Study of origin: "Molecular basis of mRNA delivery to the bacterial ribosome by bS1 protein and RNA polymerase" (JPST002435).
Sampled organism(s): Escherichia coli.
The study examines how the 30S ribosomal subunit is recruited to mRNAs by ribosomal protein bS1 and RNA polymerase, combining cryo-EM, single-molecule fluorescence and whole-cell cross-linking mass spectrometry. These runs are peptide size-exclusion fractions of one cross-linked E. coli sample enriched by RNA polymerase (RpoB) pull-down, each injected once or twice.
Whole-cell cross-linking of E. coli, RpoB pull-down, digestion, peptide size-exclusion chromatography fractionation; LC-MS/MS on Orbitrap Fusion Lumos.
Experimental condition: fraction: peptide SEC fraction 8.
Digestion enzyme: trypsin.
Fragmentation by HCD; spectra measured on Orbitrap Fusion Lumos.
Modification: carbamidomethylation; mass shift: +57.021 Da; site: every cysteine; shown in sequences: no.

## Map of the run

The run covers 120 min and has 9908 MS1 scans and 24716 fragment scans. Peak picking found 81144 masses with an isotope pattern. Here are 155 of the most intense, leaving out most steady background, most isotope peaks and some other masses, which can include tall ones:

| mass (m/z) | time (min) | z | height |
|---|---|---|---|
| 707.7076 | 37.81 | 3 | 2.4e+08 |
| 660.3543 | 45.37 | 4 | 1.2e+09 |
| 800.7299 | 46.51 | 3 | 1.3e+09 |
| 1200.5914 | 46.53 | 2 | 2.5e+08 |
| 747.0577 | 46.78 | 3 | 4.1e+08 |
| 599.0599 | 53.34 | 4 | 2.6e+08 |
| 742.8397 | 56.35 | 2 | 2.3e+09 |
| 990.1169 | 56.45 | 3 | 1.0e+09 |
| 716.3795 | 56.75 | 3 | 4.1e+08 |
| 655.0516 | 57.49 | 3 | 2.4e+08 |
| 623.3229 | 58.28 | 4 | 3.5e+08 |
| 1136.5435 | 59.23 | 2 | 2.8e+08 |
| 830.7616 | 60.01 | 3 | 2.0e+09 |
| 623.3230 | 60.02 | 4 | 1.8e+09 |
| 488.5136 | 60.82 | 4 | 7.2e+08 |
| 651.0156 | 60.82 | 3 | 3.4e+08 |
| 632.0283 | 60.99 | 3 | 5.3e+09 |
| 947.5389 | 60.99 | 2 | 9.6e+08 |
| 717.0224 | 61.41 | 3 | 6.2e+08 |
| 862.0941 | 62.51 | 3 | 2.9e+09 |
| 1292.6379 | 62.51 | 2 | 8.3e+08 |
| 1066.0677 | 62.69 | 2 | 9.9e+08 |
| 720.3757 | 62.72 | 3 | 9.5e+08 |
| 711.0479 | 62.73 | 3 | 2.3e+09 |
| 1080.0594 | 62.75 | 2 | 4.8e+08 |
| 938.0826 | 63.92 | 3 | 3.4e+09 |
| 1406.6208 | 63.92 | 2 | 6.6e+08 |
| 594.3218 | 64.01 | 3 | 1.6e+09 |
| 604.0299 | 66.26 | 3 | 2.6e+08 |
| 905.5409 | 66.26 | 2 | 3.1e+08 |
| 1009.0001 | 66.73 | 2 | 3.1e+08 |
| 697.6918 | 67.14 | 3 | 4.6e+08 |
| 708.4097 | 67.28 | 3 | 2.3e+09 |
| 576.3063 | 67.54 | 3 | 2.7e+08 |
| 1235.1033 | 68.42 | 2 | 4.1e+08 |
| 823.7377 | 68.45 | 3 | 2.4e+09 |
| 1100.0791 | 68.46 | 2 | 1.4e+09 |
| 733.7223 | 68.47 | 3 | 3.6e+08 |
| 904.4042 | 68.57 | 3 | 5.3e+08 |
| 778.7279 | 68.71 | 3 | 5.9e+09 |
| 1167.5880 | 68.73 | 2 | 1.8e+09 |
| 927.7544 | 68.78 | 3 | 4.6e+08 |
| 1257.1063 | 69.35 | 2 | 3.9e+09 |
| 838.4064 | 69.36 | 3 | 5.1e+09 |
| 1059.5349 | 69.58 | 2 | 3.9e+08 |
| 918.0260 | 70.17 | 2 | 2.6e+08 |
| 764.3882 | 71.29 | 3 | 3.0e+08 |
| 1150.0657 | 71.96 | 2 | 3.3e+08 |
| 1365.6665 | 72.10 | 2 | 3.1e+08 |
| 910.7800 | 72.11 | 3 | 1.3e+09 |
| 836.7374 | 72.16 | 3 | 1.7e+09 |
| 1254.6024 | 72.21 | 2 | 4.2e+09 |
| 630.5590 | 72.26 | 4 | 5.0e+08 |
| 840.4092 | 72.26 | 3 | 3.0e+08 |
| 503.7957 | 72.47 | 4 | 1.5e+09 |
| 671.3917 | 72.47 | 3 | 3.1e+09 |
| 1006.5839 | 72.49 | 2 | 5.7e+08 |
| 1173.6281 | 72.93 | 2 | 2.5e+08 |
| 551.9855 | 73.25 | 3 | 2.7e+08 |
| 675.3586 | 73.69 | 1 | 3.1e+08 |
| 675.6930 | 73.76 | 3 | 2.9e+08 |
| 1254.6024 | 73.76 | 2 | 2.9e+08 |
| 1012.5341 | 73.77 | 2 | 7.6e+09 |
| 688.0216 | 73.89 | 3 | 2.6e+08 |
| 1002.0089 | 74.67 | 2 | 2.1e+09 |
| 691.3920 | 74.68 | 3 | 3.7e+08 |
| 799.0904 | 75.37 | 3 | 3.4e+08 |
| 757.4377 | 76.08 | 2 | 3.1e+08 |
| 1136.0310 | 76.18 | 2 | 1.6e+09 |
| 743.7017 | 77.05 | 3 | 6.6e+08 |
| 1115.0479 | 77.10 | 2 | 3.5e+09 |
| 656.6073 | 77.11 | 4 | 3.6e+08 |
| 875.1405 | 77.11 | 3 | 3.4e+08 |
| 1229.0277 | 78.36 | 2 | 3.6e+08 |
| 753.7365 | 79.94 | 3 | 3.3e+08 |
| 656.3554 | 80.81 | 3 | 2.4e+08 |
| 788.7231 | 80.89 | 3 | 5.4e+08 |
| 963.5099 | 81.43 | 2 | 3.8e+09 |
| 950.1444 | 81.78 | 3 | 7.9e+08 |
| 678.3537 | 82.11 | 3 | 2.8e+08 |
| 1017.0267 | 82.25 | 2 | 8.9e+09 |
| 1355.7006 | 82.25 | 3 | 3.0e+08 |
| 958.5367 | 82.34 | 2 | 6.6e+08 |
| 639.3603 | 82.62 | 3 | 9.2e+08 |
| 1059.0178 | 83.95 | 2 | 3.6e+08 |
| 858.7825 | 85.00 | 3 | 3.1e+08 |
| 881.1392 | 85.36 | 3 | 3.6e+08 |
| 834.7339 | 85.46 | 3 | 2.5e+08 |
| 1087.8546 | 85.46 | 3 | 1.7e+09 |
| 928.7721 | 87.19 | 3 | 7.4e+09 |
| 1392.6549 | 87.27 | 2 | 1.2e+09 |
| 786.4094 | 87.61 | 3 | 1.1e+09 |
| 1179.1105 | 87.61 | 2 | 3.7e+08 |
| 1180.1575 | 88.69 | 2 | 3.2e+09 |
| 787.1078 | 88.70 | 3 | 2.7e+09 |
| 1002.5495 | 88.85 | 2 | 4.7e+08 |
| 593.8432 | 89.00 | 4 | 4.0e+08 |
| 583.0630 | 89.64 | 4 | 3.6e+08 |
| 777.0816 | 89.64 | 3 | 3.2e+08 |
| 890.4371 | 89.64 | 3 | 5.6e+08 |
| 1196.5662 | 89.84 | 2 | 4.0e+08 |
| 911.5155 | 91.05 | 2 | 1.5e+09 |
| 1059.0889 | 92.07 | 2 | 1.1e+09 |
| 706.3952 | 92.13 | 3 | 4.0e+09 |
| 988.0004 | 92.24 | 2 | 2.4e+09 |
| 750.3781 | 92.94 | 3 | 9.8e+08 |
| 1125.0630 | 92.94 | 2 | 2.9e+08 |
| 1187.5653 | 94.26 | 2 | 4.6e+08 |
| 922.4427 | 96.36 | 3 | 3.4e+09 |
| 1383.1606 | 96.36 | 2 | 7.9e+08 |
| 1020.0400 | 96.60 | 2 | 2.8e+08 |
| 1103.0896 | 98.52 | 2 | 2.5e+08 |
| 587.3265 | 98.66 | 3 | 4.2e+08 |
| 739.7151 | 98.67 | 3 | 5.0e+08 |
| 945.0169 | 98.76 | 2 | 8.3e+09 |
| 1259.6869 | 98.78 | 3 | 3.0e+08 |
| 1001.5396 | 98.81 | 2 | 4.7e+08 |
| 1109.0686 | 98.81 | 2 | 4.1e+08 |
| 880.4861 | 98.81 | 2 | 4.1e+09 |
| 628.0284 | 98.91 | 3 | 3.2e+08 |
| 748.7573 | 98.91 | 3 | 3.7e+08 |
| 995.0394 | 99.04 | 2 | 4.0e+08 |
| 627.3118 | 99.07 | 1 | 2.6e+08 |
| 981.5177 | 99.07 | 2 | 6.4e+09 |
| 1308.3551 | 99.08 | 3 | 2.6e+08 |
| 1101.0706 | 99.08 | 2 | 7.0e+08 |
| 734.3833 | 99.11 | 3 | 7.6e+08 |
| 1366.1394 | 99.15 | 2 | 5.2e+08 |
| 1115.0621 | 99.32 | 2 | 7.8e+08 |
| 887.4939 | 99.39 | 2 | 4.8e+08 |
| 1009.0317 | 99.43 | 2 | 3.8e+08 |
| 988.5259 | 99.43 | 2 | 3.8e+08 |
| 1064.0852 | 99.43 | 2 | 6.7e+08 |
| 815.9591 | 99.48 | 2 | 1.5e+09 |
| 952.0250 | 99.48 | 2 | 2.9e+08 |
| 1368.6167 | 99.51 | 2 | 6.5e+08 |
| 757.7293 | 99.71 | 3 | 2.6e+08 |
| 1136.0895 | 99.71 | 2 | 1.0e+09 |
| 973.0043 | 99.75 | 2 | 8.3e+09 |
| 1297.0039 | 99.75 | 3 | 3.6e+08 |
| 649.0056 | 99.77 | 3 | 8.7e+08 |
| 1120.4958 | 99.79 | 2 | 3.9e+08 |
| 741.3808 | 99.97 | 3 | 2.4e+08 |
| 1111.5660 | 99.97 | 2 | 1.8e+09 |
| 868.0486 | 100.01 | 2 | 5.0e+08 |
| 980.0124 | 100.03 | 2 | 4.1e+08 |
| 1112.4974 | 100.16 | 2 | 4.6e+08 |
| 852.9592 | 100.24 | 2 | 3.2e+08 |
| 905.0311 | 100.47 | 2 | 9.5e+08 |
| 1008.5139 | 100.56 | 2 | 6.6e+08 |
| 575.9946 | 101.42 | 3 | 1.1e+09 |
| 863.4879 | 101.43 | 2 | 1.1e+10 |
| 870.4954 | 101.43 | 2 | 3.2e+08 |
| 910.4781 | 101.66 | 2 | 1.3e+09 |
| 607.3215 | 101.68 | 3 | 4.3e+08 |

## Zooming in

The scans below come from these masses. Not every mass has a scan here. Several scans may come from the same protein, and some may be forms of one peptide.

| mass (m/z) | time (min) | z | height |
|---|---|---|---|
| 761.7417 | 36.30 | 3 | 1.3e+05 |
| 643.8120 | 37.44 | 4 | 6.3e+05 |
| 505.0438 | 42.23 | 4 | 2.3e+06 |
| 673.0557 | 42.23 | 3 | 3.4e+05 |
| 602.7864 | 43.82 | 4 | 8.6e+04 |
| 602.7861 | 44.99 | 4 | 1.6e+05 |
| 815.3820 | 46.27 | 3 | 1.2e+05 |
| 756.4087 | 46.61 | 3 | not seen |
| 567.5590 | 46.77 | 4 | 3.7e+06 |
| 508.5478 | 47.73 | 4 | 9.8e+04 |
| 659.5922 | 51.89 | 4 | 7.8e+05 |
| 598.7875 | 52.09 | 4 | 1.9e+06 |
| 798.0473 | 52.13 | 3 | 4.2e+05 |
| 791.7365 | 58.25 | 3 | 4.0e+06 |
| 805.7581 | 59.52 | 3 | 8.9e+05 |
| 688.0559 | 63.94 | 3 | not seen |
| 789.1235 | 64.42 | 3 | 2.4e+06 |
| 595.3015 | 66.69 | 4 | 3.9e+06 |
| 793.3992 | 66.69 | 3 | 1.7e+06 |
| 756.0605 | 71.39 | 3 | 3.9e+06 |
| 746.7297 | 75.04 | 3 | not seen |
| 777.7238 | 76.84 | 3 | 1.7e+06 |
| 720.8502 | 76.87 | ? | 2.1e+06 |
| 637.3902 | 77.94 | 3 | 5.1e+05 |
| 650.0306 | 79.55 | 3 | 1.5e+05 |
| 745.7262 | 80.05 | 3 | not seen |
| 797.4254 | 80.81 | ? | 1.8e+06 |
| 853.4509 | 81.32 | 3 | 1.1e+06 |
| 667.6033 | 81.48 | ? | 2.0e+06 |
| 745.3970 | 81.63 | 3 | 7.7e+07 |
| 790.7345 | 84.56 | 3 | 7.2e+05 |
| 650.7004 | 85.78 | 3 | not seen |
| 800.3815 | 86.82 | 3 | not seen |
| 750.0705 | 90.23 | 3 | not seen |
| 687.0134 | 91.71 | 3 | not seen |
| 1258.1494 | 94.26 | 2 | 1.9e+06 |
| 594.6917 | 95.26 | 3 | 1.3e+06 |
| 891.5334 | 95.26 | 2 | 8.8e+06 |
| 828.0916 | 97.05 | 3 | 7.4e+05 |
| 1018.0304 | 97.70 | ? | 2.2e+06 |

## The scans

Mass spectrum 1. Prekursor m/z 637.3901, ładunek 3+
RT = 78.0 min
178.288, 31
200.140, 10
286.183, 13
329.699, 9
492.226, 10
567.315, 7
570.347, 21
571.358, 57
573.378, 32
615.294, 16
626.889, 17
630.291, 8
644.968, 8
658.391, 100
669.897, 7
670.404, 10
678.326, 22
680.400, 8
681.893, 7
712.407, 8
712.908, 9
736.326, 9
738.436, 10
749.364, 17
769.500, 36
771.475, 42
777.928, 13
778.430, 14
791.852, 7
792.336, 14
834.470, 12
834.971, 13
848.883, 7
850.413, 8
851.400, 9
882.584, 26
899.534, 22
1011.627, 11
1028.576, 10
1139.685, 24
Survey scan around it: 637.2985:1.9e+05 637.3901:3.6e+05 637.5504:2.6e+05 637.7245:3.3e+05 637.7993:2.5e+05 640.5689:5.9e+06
Candidate: KIFALPVIEQISPVLSR, probability 0.99
Labelled peaks:
571.358,y5
286.183,y5++
658.391,y6
329.699,y6++
771.475,y7
899.534,y8
1028.576,y9
573.378,b5
769.500,b7
882.584,b8
1011.627,b9
1139.685,b10
570.347,b10++
626.889,b11++
670.404,b12++
567.315,internal-PVIEQ
680.400,internal-PVIEQI

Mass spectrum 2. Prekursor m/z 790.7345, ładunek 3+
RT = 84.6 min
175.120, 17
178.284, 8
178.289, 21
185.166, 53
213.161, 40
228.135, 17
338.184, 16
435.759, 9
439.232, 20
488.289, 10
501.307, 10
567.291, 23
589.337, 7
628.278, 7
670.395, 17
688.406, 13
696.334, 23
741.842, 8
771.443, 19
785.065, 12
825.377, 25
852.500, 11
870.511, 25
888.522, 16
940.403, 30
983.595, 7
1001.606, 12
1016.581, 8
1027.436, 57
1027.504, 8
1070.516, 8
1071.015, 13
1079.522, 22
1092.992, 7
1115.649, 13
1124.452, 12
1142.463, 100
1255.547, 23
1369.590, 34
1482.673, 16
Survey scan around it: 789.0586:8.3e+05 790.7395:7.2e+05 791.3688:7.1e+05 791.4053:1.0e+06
Candidate: VIFGATVTVLNLDSDEEQTYR, probability 0.99
Labelled peaks:
175.120,y1
338.184,y2
439.232,y3
567.291,y4
696.334,y5
825.377,y6
940.403,y7
1027.436,y8
1142.463,y9
1255.547,y10
628.278,y10++
1369.590,y11
1482.673,y12
741.842,y12++
1079.522,y19++
213.161,b2
488.289,b5
589.337,b6
688.406,b7
888.522,b9
1001.606,b10
1115.649,b11
1124.452,y9-H2O
1070.516,y19-H2O++
1071.015,y19-NH3++
670.395,b7-H2O
771.443,b8-H2O
870.511,b9-H2O
983.595,b10-H2O
185.166,a2
785.065,precursor-NH3+++
228.135,internal-LN

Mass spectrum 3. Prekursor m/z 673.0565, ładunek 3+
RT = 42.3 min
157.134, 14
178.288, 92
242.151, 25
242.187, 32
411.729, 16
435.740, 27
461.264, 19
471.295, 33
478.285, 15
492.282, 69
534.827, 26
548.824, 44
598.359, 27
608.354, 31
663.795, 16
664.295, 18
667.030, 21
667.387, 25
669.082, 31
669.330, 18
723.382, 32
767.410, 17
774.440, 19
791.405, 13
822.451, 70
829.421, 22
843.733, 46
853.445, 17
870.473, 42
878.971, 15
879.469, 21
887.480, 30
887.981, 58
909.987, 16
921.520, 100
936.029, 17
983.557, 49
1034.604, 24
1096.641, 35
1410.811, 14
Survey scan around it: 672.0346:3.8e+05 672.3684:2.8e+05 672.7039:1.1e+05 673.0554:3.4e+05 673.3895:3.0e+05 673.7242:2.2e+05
Candidate: RKLDELDLIVVDHPQVK, probability 0.99
Labelled peaks:
471.295,y4
608.354,y5
723.382,y6
822.451,y7
411.729,y7++
921.520,y8
461.264,y8++
1034.604,y9
870.473,b7
435.740,b7++
983.557,b8
492.282,b8++
1096.641,b9
548.824,b9++
598.359,b10++
936.029,b16++
853.445,b7-NH3
667.387,precursor-NH3+++
242.187,internal-KL

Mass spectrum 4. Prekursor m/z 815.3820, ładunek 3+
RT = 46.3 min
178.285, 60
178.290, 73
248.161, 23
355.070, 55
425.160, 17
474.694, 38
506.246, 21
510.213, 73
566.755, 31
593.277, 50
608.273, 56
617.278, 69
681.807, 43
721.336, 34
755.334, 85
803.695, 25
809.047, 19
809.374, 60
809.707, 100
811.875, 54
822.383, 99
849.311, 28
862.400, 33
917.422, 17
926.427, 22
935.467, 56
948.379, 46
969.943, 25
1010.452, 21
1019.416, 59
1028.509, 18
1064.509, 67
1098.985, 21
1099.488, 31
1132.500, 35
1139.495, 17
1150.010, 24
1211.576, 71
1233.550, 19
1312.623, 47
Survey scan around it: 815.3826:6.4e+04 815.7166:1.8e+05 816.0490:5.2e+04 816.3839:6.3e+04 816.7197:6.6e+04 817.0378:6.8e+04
Candidate: SHHEDADGVALTFELTQSEETK, probability 0.99
Labelled peaks:
248.161,y2
506.246,y4
593.277,y5
721.336,y6
822.383,y7
935.467,y8
1064.509,y9
1211.576,y10
1312.623,y11
849.311,b8
425.160,b8++
948.379,b9
474.694,b9++
1019.416,b10
510.213,b10++
1132.500,b11
566.755,b11++
1233.550,b12
617.278,b12++
755.334,b14++
811.875,b15++
862.400,b16++
926.427,b17++
969.943,b18++
1098.985,b20++
608.273,b12-H2O++
681.807,b13-H2O++
917.422,b17-H2O++
809.374,precursor-H2O+++
809.707,precursor-NH3+++
1099.488,b20++ 13C

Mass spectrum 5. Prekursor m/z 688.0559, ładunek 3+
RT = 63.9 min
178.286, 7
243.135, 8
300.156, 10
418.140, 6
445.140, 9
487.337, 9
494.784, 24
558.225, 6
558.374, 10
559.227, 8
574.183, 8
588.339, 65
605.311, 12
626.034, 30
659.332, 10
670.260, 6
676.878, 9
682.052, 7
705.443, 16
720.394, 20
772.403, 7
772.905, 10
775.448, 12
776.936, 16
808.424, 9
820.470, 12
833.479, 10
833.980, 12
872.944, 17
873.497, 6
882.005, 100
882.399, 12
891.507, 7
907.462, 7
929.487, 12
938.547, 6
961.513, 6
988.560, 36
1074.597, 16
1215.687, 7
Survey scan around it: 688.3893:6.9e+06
Candidate: ADLPLLSHNLPADFAALRK, probability 0.99
Labelled peaks:
487.337,y4
558.374,y5
705.443,y6
820.470,y7
891.507,y8
988.560,y9
494.784,y9++
1215.687,y11
676.878,y12++
720.394,y13++
776.936,y14++
833.479,y15++
882.005,y16++
588.339,y16+++
938.547,y17++
626.034,y17+++
300.156,b3
961.513,b9
1074.597,b10
873.497,y8-H2O
682.052,precursor-H2O+++
833.980,y15++ 13C

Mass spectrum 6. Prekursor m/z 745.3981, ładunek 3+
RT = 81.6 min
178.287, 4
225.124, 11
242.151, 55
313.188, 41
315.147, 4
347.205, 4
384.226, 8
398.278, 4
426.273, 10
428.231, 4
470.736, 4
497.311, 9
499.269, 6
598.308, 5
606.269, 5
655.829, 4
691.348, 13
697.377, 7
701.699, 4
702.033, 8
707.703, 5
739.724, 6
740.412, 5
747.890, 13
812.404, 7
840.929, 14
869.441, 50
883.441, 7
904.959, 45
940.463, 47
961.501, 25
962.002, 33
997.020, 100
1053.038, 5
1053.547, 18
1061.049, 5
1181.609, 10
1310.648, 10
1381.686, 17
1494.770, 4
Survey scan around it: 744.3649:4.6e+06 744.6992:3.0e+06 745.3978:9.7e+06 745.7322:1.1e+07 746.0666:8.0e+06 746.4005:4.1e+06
Candidate: IQALAGWIAEQIGADVNHATR, probability 0.99
Labelled peaks:
347.205,y3
598.308,y5
697.377,y6
812.404,y7
883.441,y8
940.463,y9
470.736,y9++
1053.547,y10
1310.648,y12
655.829,y12++
1381.686,y13
691.348,y13++
1494.770,y14
747.890,y14++
840.929,y15++
869.441,y16++
904.959,y17++
961.501,y18++
997.020,y19++
1061.049,y20++
707.703,y20+++
242.151,b2
313.188,b3
426.273,b4
497.311,b5
740.412,b7
225.124,b2-NH3
398.278,a4
739.724,precursor-NH3+++
315.147,internal-AGW
384.226,internal-QALA
428.231,internal-LAGW
962.002,y18++ 13C

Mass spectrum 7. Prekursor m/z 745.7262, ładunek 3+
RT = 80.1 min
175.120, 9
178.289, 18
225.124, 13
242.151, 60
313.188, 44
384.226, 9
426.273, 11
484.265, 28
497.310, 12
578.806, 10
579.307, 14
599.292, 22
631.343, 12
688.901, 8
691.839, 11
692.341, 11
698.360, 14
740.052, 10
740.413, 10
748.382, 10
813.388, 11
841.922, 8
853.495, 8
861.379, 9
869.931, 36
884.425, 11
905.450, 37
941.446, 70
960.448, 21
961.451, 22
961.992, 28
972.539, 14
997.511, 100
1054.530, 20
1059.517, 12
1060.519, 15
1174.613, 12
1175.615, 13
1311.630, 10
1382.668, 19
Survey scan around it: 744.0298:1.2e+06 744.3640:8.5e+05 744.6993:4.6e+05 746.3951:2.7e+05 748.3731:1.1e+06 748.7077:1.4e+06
Compared with scan 6, this peptide measures about 0.98 Da heavier. Recurring here: scan 6's b2, b3, b4, b5 and b7. Moved by the same mass: scan 6's y5 to 599.292, y6 to 698.360, y7 to 813.388, y8 to 884.425, y9 to 941.446.
Candidate: IQALAGWIAEQIGADVN(+0.98)HATR, probability 0.99
Labelled peaks:
175.120,y1
484.265,y4
599.292,y5
698.360,y6
813.388,y7
884.425,y8
941.446,y9
1054.530,y10
1311.630,y12
1382.668,y13
691.839,y13++
748.382,y14++
869.931,y16++
905.450,y17++
961.992,y18++
997.511,y19++
242.151,b2
313.188,b3
426.273,b4
497.310,b5
740.413,b7
853.495,b8
225.124,b2-NH3
740.052,precursor-NH3+++
384.226,internal-QALA
692.341,y13++ 13C

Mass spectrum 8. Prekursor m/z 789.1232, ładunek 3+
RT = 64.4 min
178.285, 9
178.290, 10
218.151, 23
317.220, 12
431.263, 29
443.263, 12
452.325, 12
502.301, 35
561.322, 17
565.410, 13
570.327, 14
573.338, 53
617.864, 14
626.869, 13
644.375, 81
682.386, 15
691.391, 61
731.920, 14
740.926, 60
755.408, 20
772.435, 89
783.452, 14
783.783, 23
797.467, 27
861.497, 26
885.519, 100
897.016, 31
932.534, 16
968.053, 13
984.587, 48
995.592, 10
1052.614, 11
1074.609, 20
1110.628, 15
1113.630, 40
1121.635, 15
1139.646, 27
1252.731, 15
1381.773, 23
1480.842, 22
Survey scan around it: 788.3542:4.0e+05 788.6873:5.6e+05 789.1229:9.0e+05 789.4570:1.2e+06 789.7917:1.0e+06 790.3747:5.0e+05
Candidate: KPLIISGTNAGSLEVIQAAANVAK, probability 0.99
Labelled peaks:
218.151,y2
317.220,y3
431.263,y4
502.301,y5
573.338,y6
644.375,y7
772.435,y8
885.519,y9
443.263,y9++
984.587,y10
1113.630,y11
452.325,b4
565.410,b5
995.592,b10
1052.614,b11
1139.646,b12
570.327,b12++
1252.731,b13
626.869,b13++
1381.773,b14
691.391,b14++
1480.842,b15
740.926,b15++
797.467,b16++
861.497,b17++
897.016,b18++
932.534,b19++
968.053,b20++
1074.609,b22++
755.408,y8-NH3
1110.628,y23-NH3++
1121.635,b12-H2O
561.322,b12-H2O++
617.864,b13-H2O++
682.386,b14-H2O++
731.920,b15-H2O++
783.452,precursor-NH3+++
783.783,precursor-NH3+++ 13C

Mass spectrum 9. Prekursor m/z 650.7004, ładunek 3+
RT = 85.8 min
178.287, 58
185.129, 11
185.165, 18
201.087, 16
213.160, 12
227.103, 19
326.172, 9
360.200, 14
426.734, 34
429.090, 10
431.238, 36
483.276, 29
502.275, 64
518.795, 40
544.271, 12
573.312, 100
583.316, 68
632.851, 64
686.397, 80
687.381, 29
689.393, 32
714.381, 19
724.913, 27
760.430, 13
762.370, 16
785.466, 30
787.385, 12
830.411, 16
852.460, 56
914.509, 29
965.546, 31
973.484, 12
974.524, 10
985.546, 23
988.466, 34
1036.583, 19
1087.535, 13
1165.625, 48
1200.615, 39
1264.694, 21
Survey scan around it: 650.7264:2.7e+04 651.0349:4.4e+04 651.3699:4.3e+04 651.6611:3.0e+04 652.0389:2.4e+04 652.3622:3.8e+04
Candidate: TAFGRRIYAIGGNLE(+14.02)AAR, probability 0.35
Labelled peaks:
687.381,y6
914.509,y9
985.546,y10
689.393,b6
965.546,b8
483.276,b8++
1036.583,b9
518.795,b9++

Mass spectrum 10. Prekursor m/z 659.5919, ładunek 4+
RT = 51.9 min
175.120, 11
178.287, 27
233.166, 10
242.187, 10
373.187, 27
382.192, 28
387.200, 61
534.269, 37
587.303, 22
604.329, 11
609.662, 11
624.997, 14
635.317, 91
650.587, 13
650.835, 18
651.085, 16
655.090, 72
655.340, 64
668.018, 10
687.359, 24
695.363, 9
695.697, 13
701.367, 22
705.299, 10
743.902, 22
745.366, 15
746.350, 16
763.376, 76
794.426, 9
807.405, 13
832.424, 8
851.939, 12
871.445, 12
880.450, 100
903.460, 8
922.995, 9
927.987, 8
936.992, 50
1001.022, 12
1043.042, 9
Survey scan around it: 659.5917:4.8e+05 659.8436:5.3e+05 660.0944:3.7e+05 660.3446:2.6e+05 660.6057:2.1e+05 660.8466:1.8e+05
Candidate: FIDKVNDAKENVLTDGIQTFPDR, probability 0.99
Labelled peaks:
175.120,y1
387.200,y3
534.269,y4
635.317,y5
763.376,y6
382.192,y6++
832.424,b7
903.460,b8
687.359,b12++
743.902,b13++
794.426,b14++
851.939,b15++
880.450,b16++
587.303,b16+++
936.992,b17++
624.997,b17+++
1001.022,b18++
701.367,b19+++
745.366,y6-H2O
746.350,y6-NH3
373.187,y6-H2O++
871.445,b16-H2O++
927.987,b17-H2O++
1043.042,b19-NH3++
233.166,a2
655.090,precursor-H2O++++
655.340,precursor-NH3++++

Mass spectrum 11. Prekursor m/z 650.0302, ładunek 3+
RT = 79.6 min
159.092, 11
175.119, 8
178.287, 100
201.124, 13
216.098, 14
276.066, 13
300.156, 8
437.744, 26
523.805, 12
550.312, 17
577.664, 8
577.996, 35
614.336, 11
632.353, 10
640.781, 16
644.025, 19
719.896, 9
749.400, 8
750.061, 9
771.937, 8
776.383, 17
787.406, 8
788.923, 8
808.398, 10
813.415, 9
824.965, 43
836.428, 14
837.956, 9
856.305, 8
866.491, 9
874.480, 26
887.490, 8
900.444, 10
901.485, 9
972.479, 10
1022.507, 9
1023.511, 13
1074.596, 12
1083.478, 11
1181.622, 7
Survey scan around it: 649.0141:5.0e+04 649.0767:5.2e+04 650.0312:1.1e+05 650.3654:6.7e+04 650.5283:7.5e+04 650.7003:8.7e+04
Candidate: none found

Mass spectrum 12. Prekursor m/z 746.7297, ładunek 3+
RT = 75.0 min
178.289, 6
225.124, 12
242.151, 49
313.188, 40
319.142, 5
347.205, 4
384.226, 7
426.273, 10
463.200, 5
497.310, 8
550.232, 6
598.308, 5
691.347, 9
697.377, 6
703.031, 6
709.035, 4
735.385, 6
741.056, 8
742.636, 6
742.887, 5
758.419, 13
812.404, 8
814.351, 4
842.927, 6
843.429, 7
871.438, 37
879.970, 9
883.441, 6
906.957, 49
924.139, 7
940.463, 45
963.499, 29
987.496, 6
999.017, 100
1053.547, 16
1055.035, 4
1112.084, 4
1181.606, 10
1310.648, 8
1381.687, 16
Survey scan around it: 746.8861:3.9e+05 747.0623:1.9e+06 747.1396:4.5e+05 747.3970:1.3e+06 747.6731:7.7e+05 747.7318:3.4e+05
Relative to scan 6, the neutral mass is about 3.99 Da heavier. The peaks in common include scan 6's y6, y7, y8, y9, y10, y12, y13 and y13++. Shifted by that mass, divided by the ion's charge: scan 6's y15++ to 842.927, y16++ to 871.438, y17++ to 906.957, y18++ to 963.499, y19++ to 999.017.
Candidate: IQALAGW(+3.99)IAEQIGADVNHATR, probability 0.85
Labelled peaks:
347.205,y3
598.308,y5
697.377,y6
812.404,y7
883.441,y8
940.463,y9
1053.547,y10
1181.606,y11
1310.648,y12
1381.687,y13
691.347,y13++
842.927,y15++
871.438,y16++
906.957,y17++
963.499,y18++
999.017,y19++
709.035,y20+++
242.151,b2
313.188,b3
426.273,b4
497.310,b5
225.124,b2-NH3
741.056,precursor-NH3+++
319.142,internal-AGW(+3.99)
384.226,internal-QALA
843.429,y15++ 13C

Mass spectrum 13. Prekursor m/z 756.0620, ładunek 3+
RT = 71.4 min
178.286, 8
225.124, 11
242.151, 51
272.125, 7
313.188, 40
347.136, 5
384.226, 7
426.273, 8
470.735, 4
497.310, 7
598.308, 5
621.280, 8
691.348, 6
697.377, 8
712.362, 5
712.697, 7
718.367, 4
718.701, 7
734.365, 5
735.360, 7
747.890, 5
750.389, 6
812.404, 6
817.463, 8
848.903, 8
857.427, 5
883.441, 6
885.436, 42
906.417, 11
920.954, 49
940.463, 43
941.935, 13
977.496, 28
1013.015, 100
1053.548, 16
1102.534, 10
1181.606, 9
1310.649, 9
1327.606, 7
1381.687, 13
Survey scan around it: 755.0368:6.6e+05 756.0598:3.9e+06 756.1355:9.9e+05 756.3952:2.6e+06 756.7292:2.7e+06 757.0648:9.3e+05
Compared with scan 6, the neutral mass is about 31.99 Da heavier. Recurring here: that scan's y8, y9, y9++, y10, y12, y13, y13++ and y14++. Moved by the same mass, divided by the ion's charge: scan 6's y16++ to 885.436, y17++ to 920.954, y18++ to 977.496, y19++ to 1013.015, y20+++ to 718.367.
Candidate: IQALAGW(+31.99)IAEQIGADVNHATR, probability 0.90
Labelled peaks:
598.308,y5
697.377,y6
812.404,y7
883.441,y8
940.463,y9
470.735,y9++
1053.548,y10
1181.606,y11
1310.649,y12
1381.687,y13
691.348,y13++
747.890,y14++
885.436,y16++
920.954,y17++
977.496,y18++
1013.015,y19++
718.367,y20+++
242.151,b2
313.188,b3
426.273,b4
497.310,b5
225.124,b2-NH3
750.389,precursor-NH3+++
347.136,internal-AGW(+31.99)
384.226,internal-QALA
718.701,y20+++ 13C

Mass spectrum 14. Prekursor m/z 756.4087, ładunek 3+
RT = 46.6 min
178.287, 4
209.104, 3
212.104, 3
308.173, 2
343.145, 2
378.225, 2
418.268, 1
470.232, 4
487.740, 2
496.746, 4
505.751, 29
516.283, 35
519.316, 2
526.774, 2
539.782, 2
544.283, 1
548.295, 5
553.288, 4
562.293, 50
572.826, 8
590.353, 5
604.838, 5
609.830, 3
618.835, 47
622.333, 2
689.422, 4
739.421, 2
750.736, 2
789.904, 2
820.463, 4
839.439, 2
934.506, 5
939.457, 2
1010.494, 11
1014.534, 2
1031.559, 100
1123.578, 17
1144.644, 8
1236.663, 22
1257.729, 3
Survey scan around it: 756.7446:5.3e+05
Candidate: AHVKGESTEALLPNMVATSLAK, probability 0.99
Labelled peaks:
418.268,y4
519.316,y5
590.353,y6
689.422,y7
820.463,y8
934.506,y9
1031.559,y10
516.283,y10++
1144.644,y11
572.826,y11++
1257.729,y12
209.104,b2
308.173,b3
622.333,b6
939.457,b9
470.232,b9++
1010.494,b10
505.751,b10++
1123.578,b11
562.293,b11++
1236.663,b12
618.835,b12++
789.904,b15++
839.439,b16++
1014.534,y10-NH3
496.746,b10-H2O++
553.288,b11-H2O++
609.830,b12-H2O++
750.736,precursor-NH3+++
212.104,internal-PN
343.145,internal-PNM

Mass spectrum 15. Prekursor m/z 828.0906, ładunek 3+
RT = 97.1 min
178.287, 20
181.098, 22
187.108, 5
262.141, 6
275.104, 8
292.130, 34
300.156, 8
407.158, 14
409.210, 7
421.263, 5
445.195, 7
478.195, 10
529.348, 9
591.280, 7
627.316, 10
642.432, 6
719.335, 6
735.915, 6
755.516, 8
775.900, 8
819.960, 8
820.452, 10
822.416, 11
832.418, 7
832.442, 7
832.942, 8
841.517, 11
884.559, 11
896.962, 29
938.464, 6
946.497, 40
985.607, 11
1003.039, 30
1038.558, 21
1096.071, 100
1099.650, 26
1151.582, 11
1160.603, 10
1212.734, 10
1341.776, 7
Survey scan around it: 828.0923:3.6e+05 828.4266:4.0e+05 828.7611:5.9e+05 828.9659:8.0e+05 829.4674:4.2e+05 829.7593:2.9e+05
Candidate: YQDALVELAELRE(+14.02)PVDAFFDK, probability 0.35; alternatively YQDALVELAE(+14.02)LREPVDAFFDK, probability 0.35; alternatively YQDALVELAELR(+14.02)EPVDAFFDK, probability 0.15
Labelled peaks, taking the likeliest candidate:
262.141,y2
409.210,y3
627.316,y5
938.464,y8
775.900,y13++
832.442,y14++
896.962,y15++
946.497,y16++
1003.039,y17++
1038.558,y18++
1096.071,y19++
292.130,b2
407.158,b3
478.195,b4
591.280,b5
1151.582,y20-NH3++
275.104,b2-NH3
822.416,precursor-NH3+++
300.156,internal-DAL
832.942,y14++ 13C

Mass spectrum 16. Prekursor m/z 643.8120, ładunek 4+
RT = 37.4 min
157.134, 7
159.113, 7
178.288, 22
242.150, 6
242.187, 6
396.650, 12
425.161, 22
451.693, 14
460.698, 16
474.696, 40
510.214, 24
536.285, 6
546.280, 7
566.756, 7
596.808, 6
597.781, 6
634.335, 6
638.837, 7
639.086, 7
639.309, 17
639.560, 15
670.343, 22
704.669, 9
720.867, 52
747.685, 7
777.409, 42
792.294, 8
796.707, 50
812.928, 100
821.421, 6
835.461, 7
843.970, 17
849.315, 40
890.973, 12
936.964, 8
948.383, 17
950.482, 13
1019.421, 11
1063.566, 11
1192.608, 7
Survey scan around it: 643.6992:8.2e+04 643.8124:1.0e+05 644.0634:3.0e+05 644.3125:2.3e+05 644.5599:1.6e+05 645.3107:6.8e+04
Compared with scan 4, this peptide measures about 128.09 Da heavier. Shared peaks include scan 4's b8, b8++, b9, b9++, b10, b10++ and b11++. Shifted by that mass: that scan's y7 to 950.482 (y8 here), y8 to 1063.566 (y9 here), y9 to 1192.608 (y10 here).
Candidate: SHHEDADGVALTFELTQSEETKK, probability 0.90
Labelled peaks:
950.482,y8
1063.566,y9
1192.608,y10
596.808,y10++
670.343,y11++
720.867,y12++
777.409,y13++
812.928,y14++
890.973,y16++
792.294,b7
396.650,b7++
849.315,b8
425.161,b8++
948.383,b9
474.696,b9++
1019.421,b10
510.214,b10++
566.756,b11++
639.309,precursor-H2O++++
639.560,precursor-NH3++++

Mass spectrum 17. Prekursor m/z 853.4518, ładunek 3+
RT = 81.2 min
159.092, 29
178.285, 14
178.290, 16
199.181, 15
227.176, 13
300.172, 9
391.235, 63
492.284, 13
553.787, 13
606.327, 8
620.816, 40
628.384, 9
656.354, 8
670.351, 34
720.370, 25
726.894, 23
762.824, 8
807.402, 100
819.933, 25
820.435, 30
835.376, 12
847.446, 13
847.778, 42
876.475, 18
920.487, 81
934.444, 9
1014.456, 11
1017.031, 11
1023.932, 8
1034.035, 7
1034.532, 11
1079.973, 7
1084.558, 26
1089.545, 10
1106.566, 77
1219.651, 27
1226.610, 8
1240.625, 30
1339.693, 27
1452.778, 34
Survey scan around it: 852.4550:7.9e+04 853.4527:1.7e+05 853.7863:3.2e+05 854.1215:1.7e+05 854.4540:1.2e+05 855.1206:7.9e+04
Candidate: LLSWKPAGEEEVLWLSNNTPFK, probability 0.99
Labelled peaks:
391.235,y3
492.284,y4
606.327,y5
720.370,y6
807.402,y7
920.487,y8
1106.566,y9
553.787,y9++
1219.651,y10
227.176,b2
628.384,b5
1240.625,b11
620.816,b11++
1339.693,b12
670.351,b12++
1452.778,b13
726.894,b13++
819.933,b14++
876.475,b15++
1034.035,b18++
1084.558,b19++
1089.545,y9-NH3
199.181,a2
847.446,precursor-H2O+++
847.778,precursor-NH3+++
300.172,internal-LW
159.092,immonium W
820.435,b14++ 13C
1034.532,b18++ 13C

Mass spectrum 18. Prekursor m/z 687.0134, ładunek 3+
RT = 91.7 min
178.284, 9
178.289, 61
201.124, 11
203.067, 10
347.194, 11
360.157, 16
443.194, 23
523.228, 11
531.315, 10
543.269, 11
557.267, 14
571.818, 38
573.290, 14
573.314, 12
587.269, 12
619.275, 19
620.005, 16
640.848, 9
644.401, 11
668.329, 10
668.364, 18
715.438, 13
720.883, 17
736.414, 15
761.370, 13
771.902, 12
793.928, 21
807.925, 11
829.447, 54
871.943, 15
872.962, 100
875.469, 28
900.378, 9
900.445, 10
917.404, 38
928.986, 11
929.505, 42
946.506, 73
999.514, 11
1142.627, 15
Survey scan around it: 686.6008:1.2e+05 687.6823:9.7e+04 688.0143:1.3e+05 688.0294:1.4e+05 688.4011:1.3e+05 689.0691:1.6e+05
Candidate: none found

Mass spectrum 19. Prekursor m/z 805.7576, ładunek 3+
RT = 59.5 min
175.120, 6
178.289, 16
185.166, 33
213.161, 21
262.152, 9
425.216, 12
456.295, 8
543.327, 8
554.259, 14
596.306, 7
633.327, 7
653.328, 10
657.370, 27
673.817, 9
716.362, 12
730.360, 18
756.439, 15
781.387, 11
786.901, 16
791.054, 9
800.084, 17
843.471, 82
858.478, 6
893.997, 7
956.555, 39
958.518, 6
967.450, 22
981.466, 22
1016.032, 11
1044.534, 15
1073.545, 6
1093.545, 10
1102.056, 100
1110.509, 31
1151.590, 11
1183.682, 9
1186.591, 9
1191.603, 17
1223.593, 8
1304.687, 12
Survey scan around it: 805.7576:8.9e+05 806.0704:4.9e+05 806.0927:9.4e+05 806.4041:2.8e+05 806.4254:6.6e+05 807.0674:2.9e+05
Candidate: no peptide assigned

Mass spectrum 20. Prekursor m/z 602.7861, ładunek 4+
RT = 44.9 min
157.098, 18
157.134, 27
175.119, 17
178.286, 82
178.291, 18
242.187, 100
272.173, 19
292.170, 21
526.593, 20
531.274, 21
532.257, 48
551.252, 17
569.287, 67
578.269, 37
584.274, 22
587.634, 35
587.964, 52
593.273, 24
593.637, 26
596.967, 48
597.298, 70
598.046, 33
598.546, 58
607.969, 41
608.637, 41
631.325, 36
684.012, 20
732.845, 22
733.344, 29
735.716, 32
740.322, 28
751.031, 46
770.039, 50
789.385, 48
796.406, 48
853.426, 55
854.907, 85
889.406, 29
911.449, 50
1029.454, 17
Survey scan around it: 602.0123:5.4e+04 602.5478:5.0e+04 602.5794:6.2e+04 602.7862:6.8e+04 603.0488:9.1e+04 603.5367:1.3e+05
Candidate: VPDDM(+15.99)AIAGFHGHDIGQVMEPR, probability 0.60
Labelled peaks:
175.119,y1
272.173,y2
532.257,y4
631.325,y5
740.322,b14++
889.406,b17++
593.273,b17+++

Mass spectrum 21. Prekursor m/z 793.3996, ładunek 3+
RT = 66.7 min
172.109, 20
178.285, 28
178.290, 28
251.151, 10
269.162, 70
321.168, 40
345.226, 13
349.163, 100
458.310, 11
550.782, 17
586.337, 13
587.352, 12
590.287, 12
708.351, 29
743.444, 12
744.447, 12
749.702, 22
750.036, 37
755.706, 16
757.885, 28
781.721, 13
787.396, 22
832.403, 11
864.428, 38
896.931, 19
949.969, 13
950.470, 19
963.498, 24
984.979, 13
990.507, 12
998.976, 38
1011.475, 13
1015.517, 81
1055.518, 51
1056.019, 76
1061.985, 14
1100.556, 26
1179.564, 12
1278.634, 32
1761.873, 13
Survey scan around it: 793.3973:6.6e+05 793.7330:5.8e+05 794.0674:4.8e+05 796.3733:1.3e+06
Candidate: GPGHPLYMTGPAVHVYDGFIHL, probability 0.90
Labelled peaks:
269.162,y2
586.337,y5
864.428,y7
963.498,y8
1100.556,y9
550.782,y9++
1015.517,y18++
349.163,b4
1011.475,b10
1179.564,b12
590.287,b12++
1278.634,b13
708.351,b14++
757.885,b15++
896.931,b17++
998.976,b19++
1055.518,b20++
251.151,y2-H2O
321.168,a4
787.396,precursor-H2O+++
1056.019,b20++ 13C

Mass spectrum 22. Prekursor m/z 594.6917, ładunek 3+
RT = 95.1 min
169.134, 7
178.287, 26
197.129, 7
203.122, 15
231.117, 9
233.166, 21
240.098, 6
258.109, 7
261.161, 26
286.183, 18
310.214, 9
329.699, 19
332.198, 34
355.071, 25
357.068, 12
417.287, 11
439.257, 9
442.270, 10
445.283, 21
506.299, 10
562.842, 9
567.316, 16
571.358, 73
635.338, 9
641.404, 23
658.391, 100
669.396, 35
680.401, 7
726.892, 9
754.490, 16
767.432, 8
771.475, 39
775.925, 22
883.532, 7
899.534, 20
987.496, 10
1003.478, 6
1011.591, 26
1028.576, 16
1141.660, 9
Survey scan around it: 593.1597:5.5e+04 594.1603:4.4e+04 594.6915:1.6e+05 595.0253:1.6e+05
Relative to scan 1, this peptide measures about 128.10 Da lighter. The peaks in common include scan 1's y5, y5++, y6, y6++, y7, y8 and y9. Moved by the same mass: scan 1's b5 to 445.283 (b4 here), b7 to 641.404 (b6 here), b8 to 754.490 (b7 here), b9 to 883.532 (b8 here), b10 to 1011.591 (b9 here).
Candidate: IFALPVIEQISPVLSR, probability 0.99
Labelled peaks:
571.358,y5
286.183,y5++
658.391,y6
329.699,y6++
771.475,y7
899.534,y8
1028.576,y9
1141.660,y10
669.396,y12++
261.161,b2
332.198,b3
445.283,b4
641.404,b6
754.490,b7
883.532,b8
1011.591,b9
233.166,a2
417.287,a4
169.134,internal-PV-CO
197.129,internal-PV
240.098,internal-EQ-H2O
258.109,internal-EQ
310.214,internal-LPV
439.257,internal-PVIE
567.316,internal-PVIEQ
680.401,internal-PVIEQI

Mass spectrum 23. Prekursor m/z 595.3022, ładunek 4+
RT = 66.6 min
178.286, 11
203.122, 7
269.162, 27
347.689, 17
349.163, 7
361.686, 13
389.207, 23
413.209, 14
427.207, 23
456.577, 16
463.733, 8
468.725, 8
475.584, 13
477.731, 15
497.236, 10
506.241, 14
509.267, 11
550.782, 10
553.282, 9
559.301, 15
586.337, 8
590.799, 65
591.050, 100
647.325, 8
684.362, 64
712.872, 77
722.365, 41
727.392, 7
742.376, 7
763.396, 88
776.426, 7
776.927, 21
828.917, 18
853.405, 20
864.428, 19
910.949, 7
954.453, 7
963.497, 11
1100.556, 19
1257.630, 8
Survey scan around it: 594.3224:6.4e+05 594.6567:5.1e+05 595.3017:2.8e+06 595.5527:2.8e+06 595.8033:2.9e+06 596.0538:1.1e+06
Same neutral mass as scan 21, in a different charge state and at about the same time. Shared peaks include scan 21's b4, y2, y5, y7, y8, y9 and y9++.
Candidate: GPGHPLYMTGPAVHVYDGFIHL, probability 0.99
Labelled peaks:
269.162,y2
586.337,y5
864.428,y7
963.497,y8
1100.556,y9
550.782,y9++
684.362,y12++
456.577,y12+++
712.872,y13++
475.584,y13+++
763.396,y14++
509.267,y14+++
828.917,y15++
349.163,b4
559.301,b6
722.365,b7
361.686,b7++
853.405,b8
427.207,b8++
954.453,b9
477.731,b9++
506.241,b10++
468.725,b9-H2O++
497.236,b10-H2O++
590.799,precursor-H2O++++
591.050,precursor-NH3++++

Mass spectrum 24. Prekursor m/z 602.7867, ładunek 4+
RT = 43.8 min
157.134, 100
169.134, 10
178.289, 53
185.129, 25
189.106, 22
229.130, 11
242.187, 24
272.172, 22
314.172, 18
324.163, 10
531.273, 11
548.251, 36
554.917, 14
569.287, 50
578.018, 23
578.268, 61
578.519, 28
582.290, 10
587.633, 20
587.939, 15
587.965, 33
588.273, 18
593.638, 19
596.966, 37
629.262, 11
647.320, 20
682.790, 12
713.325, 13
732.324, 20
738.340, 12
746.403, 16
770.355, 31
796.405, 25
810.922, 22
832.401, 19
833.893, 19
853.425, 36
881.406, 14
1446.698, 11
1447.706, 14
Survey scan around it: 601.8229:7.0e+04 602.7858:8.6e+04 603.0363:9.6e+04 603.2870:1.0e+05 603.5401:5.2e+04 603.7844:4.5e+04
Candidate: VPDDMAIAGFHGHDIGQVM(+15.99)EPR, probability 0.90
Labelled peaks:
272.172,y2
548.251,y4
647.320,y5
324.163,y5++
832.401,y7
833.893,y15++
770.355,y21+++
578.018,y21++++
629.262,b6
732.324,b14++
881.406,b17++
587.939,b17+++
169.134,a2
578.268,y21++++ 13C
578.519,y21++++ 13C2
588.273,b17+++ 13C

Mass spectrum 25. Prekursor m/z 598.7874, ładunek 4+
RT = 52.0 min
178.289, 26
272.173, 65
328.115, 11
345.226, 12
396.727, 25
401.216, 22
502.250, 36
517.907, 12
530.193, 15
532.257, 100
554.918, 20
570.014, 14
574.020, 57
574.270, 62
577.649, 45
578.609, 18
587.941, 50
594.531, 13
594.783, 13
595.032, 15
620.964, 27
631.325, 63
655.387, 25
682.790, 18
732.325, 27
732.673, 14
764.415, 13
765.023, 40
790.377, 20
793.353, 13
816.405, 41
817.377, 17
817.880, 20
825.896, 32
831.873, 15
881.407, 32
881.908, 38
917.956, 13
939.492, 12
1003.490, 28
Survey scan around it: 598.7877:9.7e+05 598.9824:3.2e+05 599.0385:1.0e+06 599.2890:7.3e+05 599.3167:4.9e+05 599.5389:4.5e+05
Relative to scan 24, the neutral mass is about 16.00 Da lighter. The peaks in common include scan 24's b14++, b17++, b17+++ and y2. Moved by the same mass, divided by the ion's charge: scan 24's y4 to 532.257, y5 to 631.325, y7 to 816.405, y15++ to 825.896, y21+++ to 765.023.
Candidate: VPDDMAIAGFHGHDIGQVMEPR, probability 0.99
Labelled peaks:
272.173,y2
401.216,y3
532.257,y4
631.325,y5
816.405,y7
790.377,y14++
825.896,y15++
917.956,y17++
732.673,y20+++
765.023,y21+++
574.020,y21++++
732.325,b14++
817.377,b16++
881.407,b17++
587.941,b17+++
620.964,b18+++
594.531,precursor-NH3++++
328.115,internal-PDD
530.193,internal-PDDMA
574.270,y21++++ 13C
594.783,precursor-NH3++++ 13C
595.032,precursor-NH3++++ 13C2
817.880,b16++ 13C
881.908,b17++ 13C

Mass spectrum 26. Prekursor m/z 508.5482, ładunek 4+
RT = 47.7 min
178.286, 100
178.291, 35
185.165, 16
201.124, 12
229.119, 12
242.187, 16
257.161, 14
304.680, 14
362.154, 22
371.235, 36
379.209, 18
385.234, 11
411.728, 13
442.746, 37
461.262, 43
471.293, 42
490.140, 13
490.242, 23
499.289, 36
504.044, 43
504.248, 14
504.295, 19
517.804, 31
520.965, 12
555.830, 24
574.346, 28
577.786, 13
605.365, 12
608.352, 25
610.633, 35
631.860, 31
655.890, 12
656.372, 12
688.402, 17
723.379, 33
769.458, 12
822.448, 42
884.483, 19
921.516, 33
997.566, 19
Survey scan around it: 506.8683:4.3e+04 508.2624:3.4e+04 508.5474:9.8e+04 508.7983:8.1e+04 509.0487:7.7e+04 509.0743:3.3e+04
Relative to scan 3, this peptide measures about 14.02 Da heavier. The peaks in common include that scan's y4, y5, y6, y7, y7++, y8 and y8++. Shifted by that mass, divided by the ion's charge: scan 3's b7 to 884.483, b7++ to 442.746, b8 to 997.566, b8++ to 499.289, b9++ to 555.830.
Candidate: RKLDE(+14.02)LDLIVVDHPQVK, probability 0.75; alternatively R(+14.02)KLDELDLIVVDHPQVK, probability 0.05; alternatively RKLD(+14.02)ELDLIVVDHPQVK, probability 0.05
Labelled peaks, taking the likeliest candidate:
471.293,y4
608.352,y5
304.680,y5++
723.379,y6
822.448,y7
411.728,y7++
921.516,y8
461.262,y8++
517.804,y9++
574.346,y10++
631.860,y11++
688.402,y12++
257.161,b4++
656.372,b5
769.458,b6
385.234,b6++
884.483,b7
442.746,b7++
997.566,b8
499.289,b8++
555.830,b9++
605.365,b10++
520.965,b13+++
504.044,precursor-H2O++++
504.295,precursor-NH3++++
201.124,internal-LD-CO
229.119,internal-LD
242.187,internal-KL

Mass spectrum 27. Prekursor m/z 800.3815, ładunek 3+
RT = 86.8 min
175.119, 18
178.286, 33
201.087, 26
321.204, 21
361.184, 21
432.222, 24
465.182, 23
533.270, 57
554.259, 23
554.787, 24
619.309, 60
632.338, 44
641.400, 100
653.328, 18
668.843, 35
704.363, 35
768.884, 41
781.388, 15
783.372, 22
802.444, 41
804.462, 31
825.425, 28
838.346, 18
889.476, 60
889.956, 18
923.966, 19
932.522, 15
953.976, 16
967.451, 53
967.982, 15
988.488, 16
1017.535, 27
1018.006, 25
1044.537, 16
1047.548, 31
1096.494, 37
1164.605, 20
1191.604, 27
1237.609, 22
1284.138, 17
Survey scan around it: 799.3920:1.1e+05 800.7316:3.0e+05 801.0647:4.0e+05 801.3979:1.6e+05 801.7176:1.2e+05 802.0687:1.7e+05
Candidate: FMGEPEFTIDNADQYPE(+14.02)ILR, probability 0.35
Labelled peaks:
175.119,y1
641.400,y5
321.204,y5++
804.462,y6
932.522,y7
1047.548,y8
967.982,y16++
465.182,b4
838.346,b7

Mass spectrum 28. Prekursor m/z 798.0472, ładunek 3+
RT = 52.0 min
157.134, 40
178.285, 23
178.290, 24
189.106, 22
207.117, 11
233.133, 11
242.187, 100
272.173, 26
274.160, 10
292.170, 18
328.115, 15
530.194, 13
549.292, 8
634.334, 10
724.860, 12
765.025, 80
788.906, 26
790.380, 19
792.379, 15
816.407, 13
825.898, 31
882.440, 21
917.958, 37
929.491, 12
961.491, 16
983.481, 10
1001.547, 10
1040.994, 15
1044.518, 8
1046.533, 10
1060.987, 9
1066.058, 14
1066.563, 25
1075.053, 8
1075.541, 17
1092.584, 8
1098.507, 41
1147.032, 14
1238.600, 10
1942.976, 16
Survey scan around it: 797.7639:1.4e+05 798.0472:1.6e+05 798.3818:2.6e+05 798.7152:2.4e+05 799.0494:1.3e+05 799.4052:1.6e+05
The same neutral mass as scan 25, at another charge and at about the same time. The peaks in common include scan 25's y2, y7, y14++, y15++, y17++ and y21+++.
Candidate: VPDDMAIAGFHGHDIGQVMEPR, probability 0.99
Labelled peaks:
272.173,y2
816.407,y7
929.491,y8
1044.518,y9
1238.600,y11
790.380,y14++
825.898,y15++
882.440,y16++
917.958,y17++
983.481,y18++
1040.994,y19++
1098.507,y20++
1147.032,y21++
765.025,y21+++
1060.987,b20++
792.379,precursor-NH3+++
328.115,internal-PDD
530.194,internal-PDDMA

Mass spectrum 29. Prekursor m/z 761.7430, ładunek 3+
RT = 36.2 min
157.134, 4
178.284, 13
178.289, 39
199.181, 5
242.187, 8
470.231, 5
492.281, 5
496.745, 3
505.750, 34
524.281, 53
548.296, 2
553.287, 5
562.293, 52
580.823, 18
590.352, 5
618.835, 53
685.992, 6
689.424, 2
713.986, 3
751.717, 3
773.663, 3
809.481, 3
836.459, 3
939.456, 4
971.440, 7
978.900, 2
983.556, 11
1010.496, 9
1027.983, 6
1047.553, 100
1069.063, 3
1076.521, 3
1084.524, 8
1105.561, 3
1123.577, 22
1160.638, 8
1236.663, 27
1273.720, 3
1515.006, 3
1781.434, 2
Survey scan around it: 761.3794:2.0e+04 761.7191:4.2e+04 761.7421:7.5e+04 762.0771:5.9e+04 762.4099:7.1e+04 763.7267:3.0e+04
Relative to scan 14, the neutral mass is about 16.00 Da heavier. The peaks in common include scan 14's b10, b10++, b11, b11++, b12, b12++, y6 and y7. Moved by the same mass, divided by the ion's charge: scan 14's y8 to 836.459, y10 to 1047.553, y10++ to 524.281, y11 to 1160.638, y11++ to 580.823.
Candidate: AHVKGESTEALLPNM(+15.99)VATSLAK, probability 0.90
Labelled peaks:
590.352,y6
689.424,y7
836.459,y8
1047.553,y10
524.281,y10++
1160.638,y11
580.823,y11++
1273.720,y12
939.456,b9
470.231,b9++
1010.496,b10
505.750,b10++
1123.577,b11
562.293,b11++
1236.663,b12
618.835,b12++
1069.063,b21++
983.556,y10-CH4SO
492.281,y10-CH4SO++
496.745,b10-H2O++
1105.561,b11-H2O
553.287,b11-H2O++

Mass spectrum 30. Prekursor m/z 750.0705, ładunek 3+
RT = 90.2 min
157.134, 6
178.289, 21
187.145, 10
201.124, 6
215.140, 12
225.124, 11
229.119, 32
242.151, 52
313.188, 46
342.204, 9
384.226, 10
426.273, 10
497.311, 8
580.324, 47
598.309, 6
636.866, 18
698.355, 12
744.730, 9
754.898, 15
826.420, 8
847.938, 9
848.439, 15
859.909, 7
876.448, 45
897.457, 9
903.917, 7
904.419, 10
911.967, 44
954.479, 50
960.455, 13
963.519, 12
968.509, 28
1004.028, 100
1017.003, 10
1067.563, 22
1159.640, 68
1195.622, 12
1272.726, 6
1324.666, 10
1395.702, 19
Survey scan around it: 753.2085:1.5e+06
Candidate: no confident match

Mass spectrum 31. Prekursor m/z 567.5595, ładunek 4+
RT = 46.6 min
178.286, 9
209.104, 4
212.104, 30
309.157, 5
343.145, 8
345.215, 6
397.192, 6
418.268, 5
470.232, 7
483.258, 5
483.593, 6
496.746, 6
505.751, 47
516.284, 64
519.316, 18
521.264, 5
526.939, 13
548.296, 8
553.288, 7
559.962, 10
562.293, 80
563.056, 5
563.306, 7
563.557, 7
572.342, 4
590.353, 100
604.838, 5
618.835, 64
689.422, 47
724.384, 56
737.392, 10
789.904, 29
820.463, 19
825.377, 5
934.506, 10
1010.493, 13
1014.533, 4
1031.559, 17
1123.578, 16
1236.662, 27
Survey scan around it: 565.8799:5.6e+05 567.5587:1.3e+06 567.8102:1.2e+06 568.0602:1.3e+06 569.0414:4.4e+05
Same neutral mass as scan 14, in a different charge state and at about the same time. The peaks in common include scan 14's y4, y5, y6, y7, y8, y9, y10 and y10++.
Candidate: AHVKGESTEALLPNMVATSLAK, probability 0.99
Labelled peaks:
418.268,y4
519.316,y5
590.353,y6
689.422,y7
345.215,y7++
820.463,y8
934.506,y9
1031.559,y10
516.284,y10++
209.104,b2
470.232,b9++
1010.493,b10
505.751,b10++
1123.578,b11
562.293,b11++
1236.662,b12
618.835,b12++
724.384,b14++
483.258,b14+++
789.904,b15++
526.939,b15+++
559.962,b16+++
572.342,y6-H2O
1014.533,y10-NH3
496.746,b10-H2O++
553.288,b11-H2O++
563.056,precursor-H2O++++
563.306,precursor-NH3++++
212.104,internal-PN
343.145,internal-PNM
483.593,b14+++ 13C
563.557,precursor-NH3++++ 13C

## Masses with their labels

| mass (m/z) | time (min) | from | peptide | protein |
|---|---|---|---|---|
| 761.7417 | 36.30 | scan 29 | AHVKGESTEALLPNM(+15.99)VATSLAK | glyS |
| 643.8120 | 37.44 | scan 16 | SHHEDADGVALTFELTQSEETKK | yeaD |
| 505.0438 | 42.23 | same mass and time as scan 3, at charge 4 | RKLDELDLIVVDHPQVK | yeaD |
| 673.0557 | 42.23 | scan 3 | RKLDELDLIVVDHPQVK | yeaD |
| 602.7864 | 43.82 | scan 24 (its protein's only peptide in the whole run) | VPDDMAIAGFHGHDIGQVM(+15.99)EPR | gntR (rests on one peptide) |
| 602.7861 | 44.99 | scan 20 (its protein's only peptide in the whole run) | VPDDM(+15.99)AIAGFHGHDIGQVMEPR (uncertain) | gntR, if the peptide is right (rests on one peptide) |
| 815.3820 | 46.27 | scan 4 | SHHEDADGVALTFELTQSEETK | yeaD |
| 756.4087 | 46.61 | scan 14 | AHVKGESTEALLPNMVATSLAK | glyS |
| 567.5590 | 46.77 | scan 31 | AHVKGESTEALLPNMVATSLAK | glyS |
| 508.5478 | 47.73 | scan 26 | RKLDE(+14.02)LDLIVVDHPQVK (site uncertain) | yeaD |
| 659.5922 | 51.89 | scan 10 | FIDKVNDAKENVLTDGIQTFPDR | yeaD |
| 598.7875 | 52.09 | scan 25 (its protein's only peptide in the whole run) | VPDDMAIAGFHGHDIGQVMEPR | gntR (rests on one peptide) |
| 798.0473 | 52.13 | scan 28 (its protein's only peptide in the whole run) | VPDDMAIAGFHGHDIGQVMEPR | gntR (rests on one peptide) |
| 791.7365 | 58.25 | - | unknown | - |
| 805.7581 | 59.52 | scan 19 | unknown | - |
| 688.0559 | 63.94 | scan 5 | ADLPLLSHNLPADFAALRK | thrC |
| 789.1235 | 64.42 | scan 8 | KPLIISGTNAGSLEVIQAAANVAK | nuoG |
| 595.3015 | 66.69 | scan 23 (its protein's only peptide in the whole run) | GPGHPLYMTGPAVHVYDGFIHL | dapF (rests on one peptide) |
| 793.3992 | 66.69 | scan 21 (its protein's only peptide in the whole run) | GPGHPLYMTGPAVHVYDGFIHL | dapF (rests on one peptide) |
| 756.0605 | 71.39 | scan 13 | IQALAGW(+31.99)IAEQIGADVNHATR | glyS |
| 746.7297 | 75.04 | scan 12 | IQALAGW(+3.99)IAEQIGADVNHATR | glyS |
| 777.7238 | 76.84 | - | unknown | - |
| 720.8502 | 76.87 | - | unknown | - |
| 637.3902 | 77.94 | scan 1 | KIFALPVIEQISPVLSR | yeaD |
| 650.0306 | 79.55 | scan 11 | unknown | - |
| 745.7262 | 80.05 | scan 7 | IQALAGWIAEQIGADVN(+0.98)HATR | glyS |
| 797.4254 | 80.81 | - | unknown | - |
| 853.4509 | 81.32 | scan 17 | LLSWKPAGEEEVLWLSNNTPFK | yeaD |
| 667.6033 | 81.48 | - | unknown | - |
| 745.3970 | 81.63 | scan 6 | IQALAGWIAEQIGADVNHATR | glyS |
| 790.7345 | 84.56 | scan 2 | VIFGATVTVLNLDSDEEQTYR | greA |
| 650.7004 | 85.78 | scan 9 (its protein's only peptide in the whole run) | TAFGRRIYAIGGNLE(+14.02)AAR (only a guess) | xylH, if the peptide is right (rests on one peptide) |
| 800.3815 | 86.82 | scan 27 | FMGEPEFTIDNADQYPE(+14.02)ILR (only a guess) | glyS, if the peptide is right |
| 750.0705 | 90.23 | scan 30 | unknown | - |
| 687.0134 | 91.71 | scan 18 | unknown | - |
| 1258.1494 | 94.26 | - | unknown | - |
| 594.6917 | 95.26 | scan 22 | IFALPVIEQISPVLSR | yeaD |
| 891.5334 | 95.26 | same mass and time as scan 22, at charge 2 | IFALPVIEQISPVLSR | yeaD |
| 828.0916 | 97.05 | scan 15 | YQDALVELAELRE(+14.02)PVDAFFDK (site uncertain) | glyS |
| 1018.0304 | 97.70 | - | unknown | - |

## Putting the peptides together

- Scans 1, 3, 4, 10, 16, 17, 22 and 26: 7 peptides of Putative glucose-6-phosphate 1-epimerase (yeaD, P39173). These scans cover residues 4-37, 47-68, 107-129 and 184-206 of its 294 residues.
- Scans 6, 7, 12, 13, 14, 15, 29 and 31: 3 peptides of Glycine--tRNA ligase beta subunit (glyS, P67031). These scans cover residues 120-141, 368-388 and 634-654 of its 689 residues. Scan 27 may belong here too.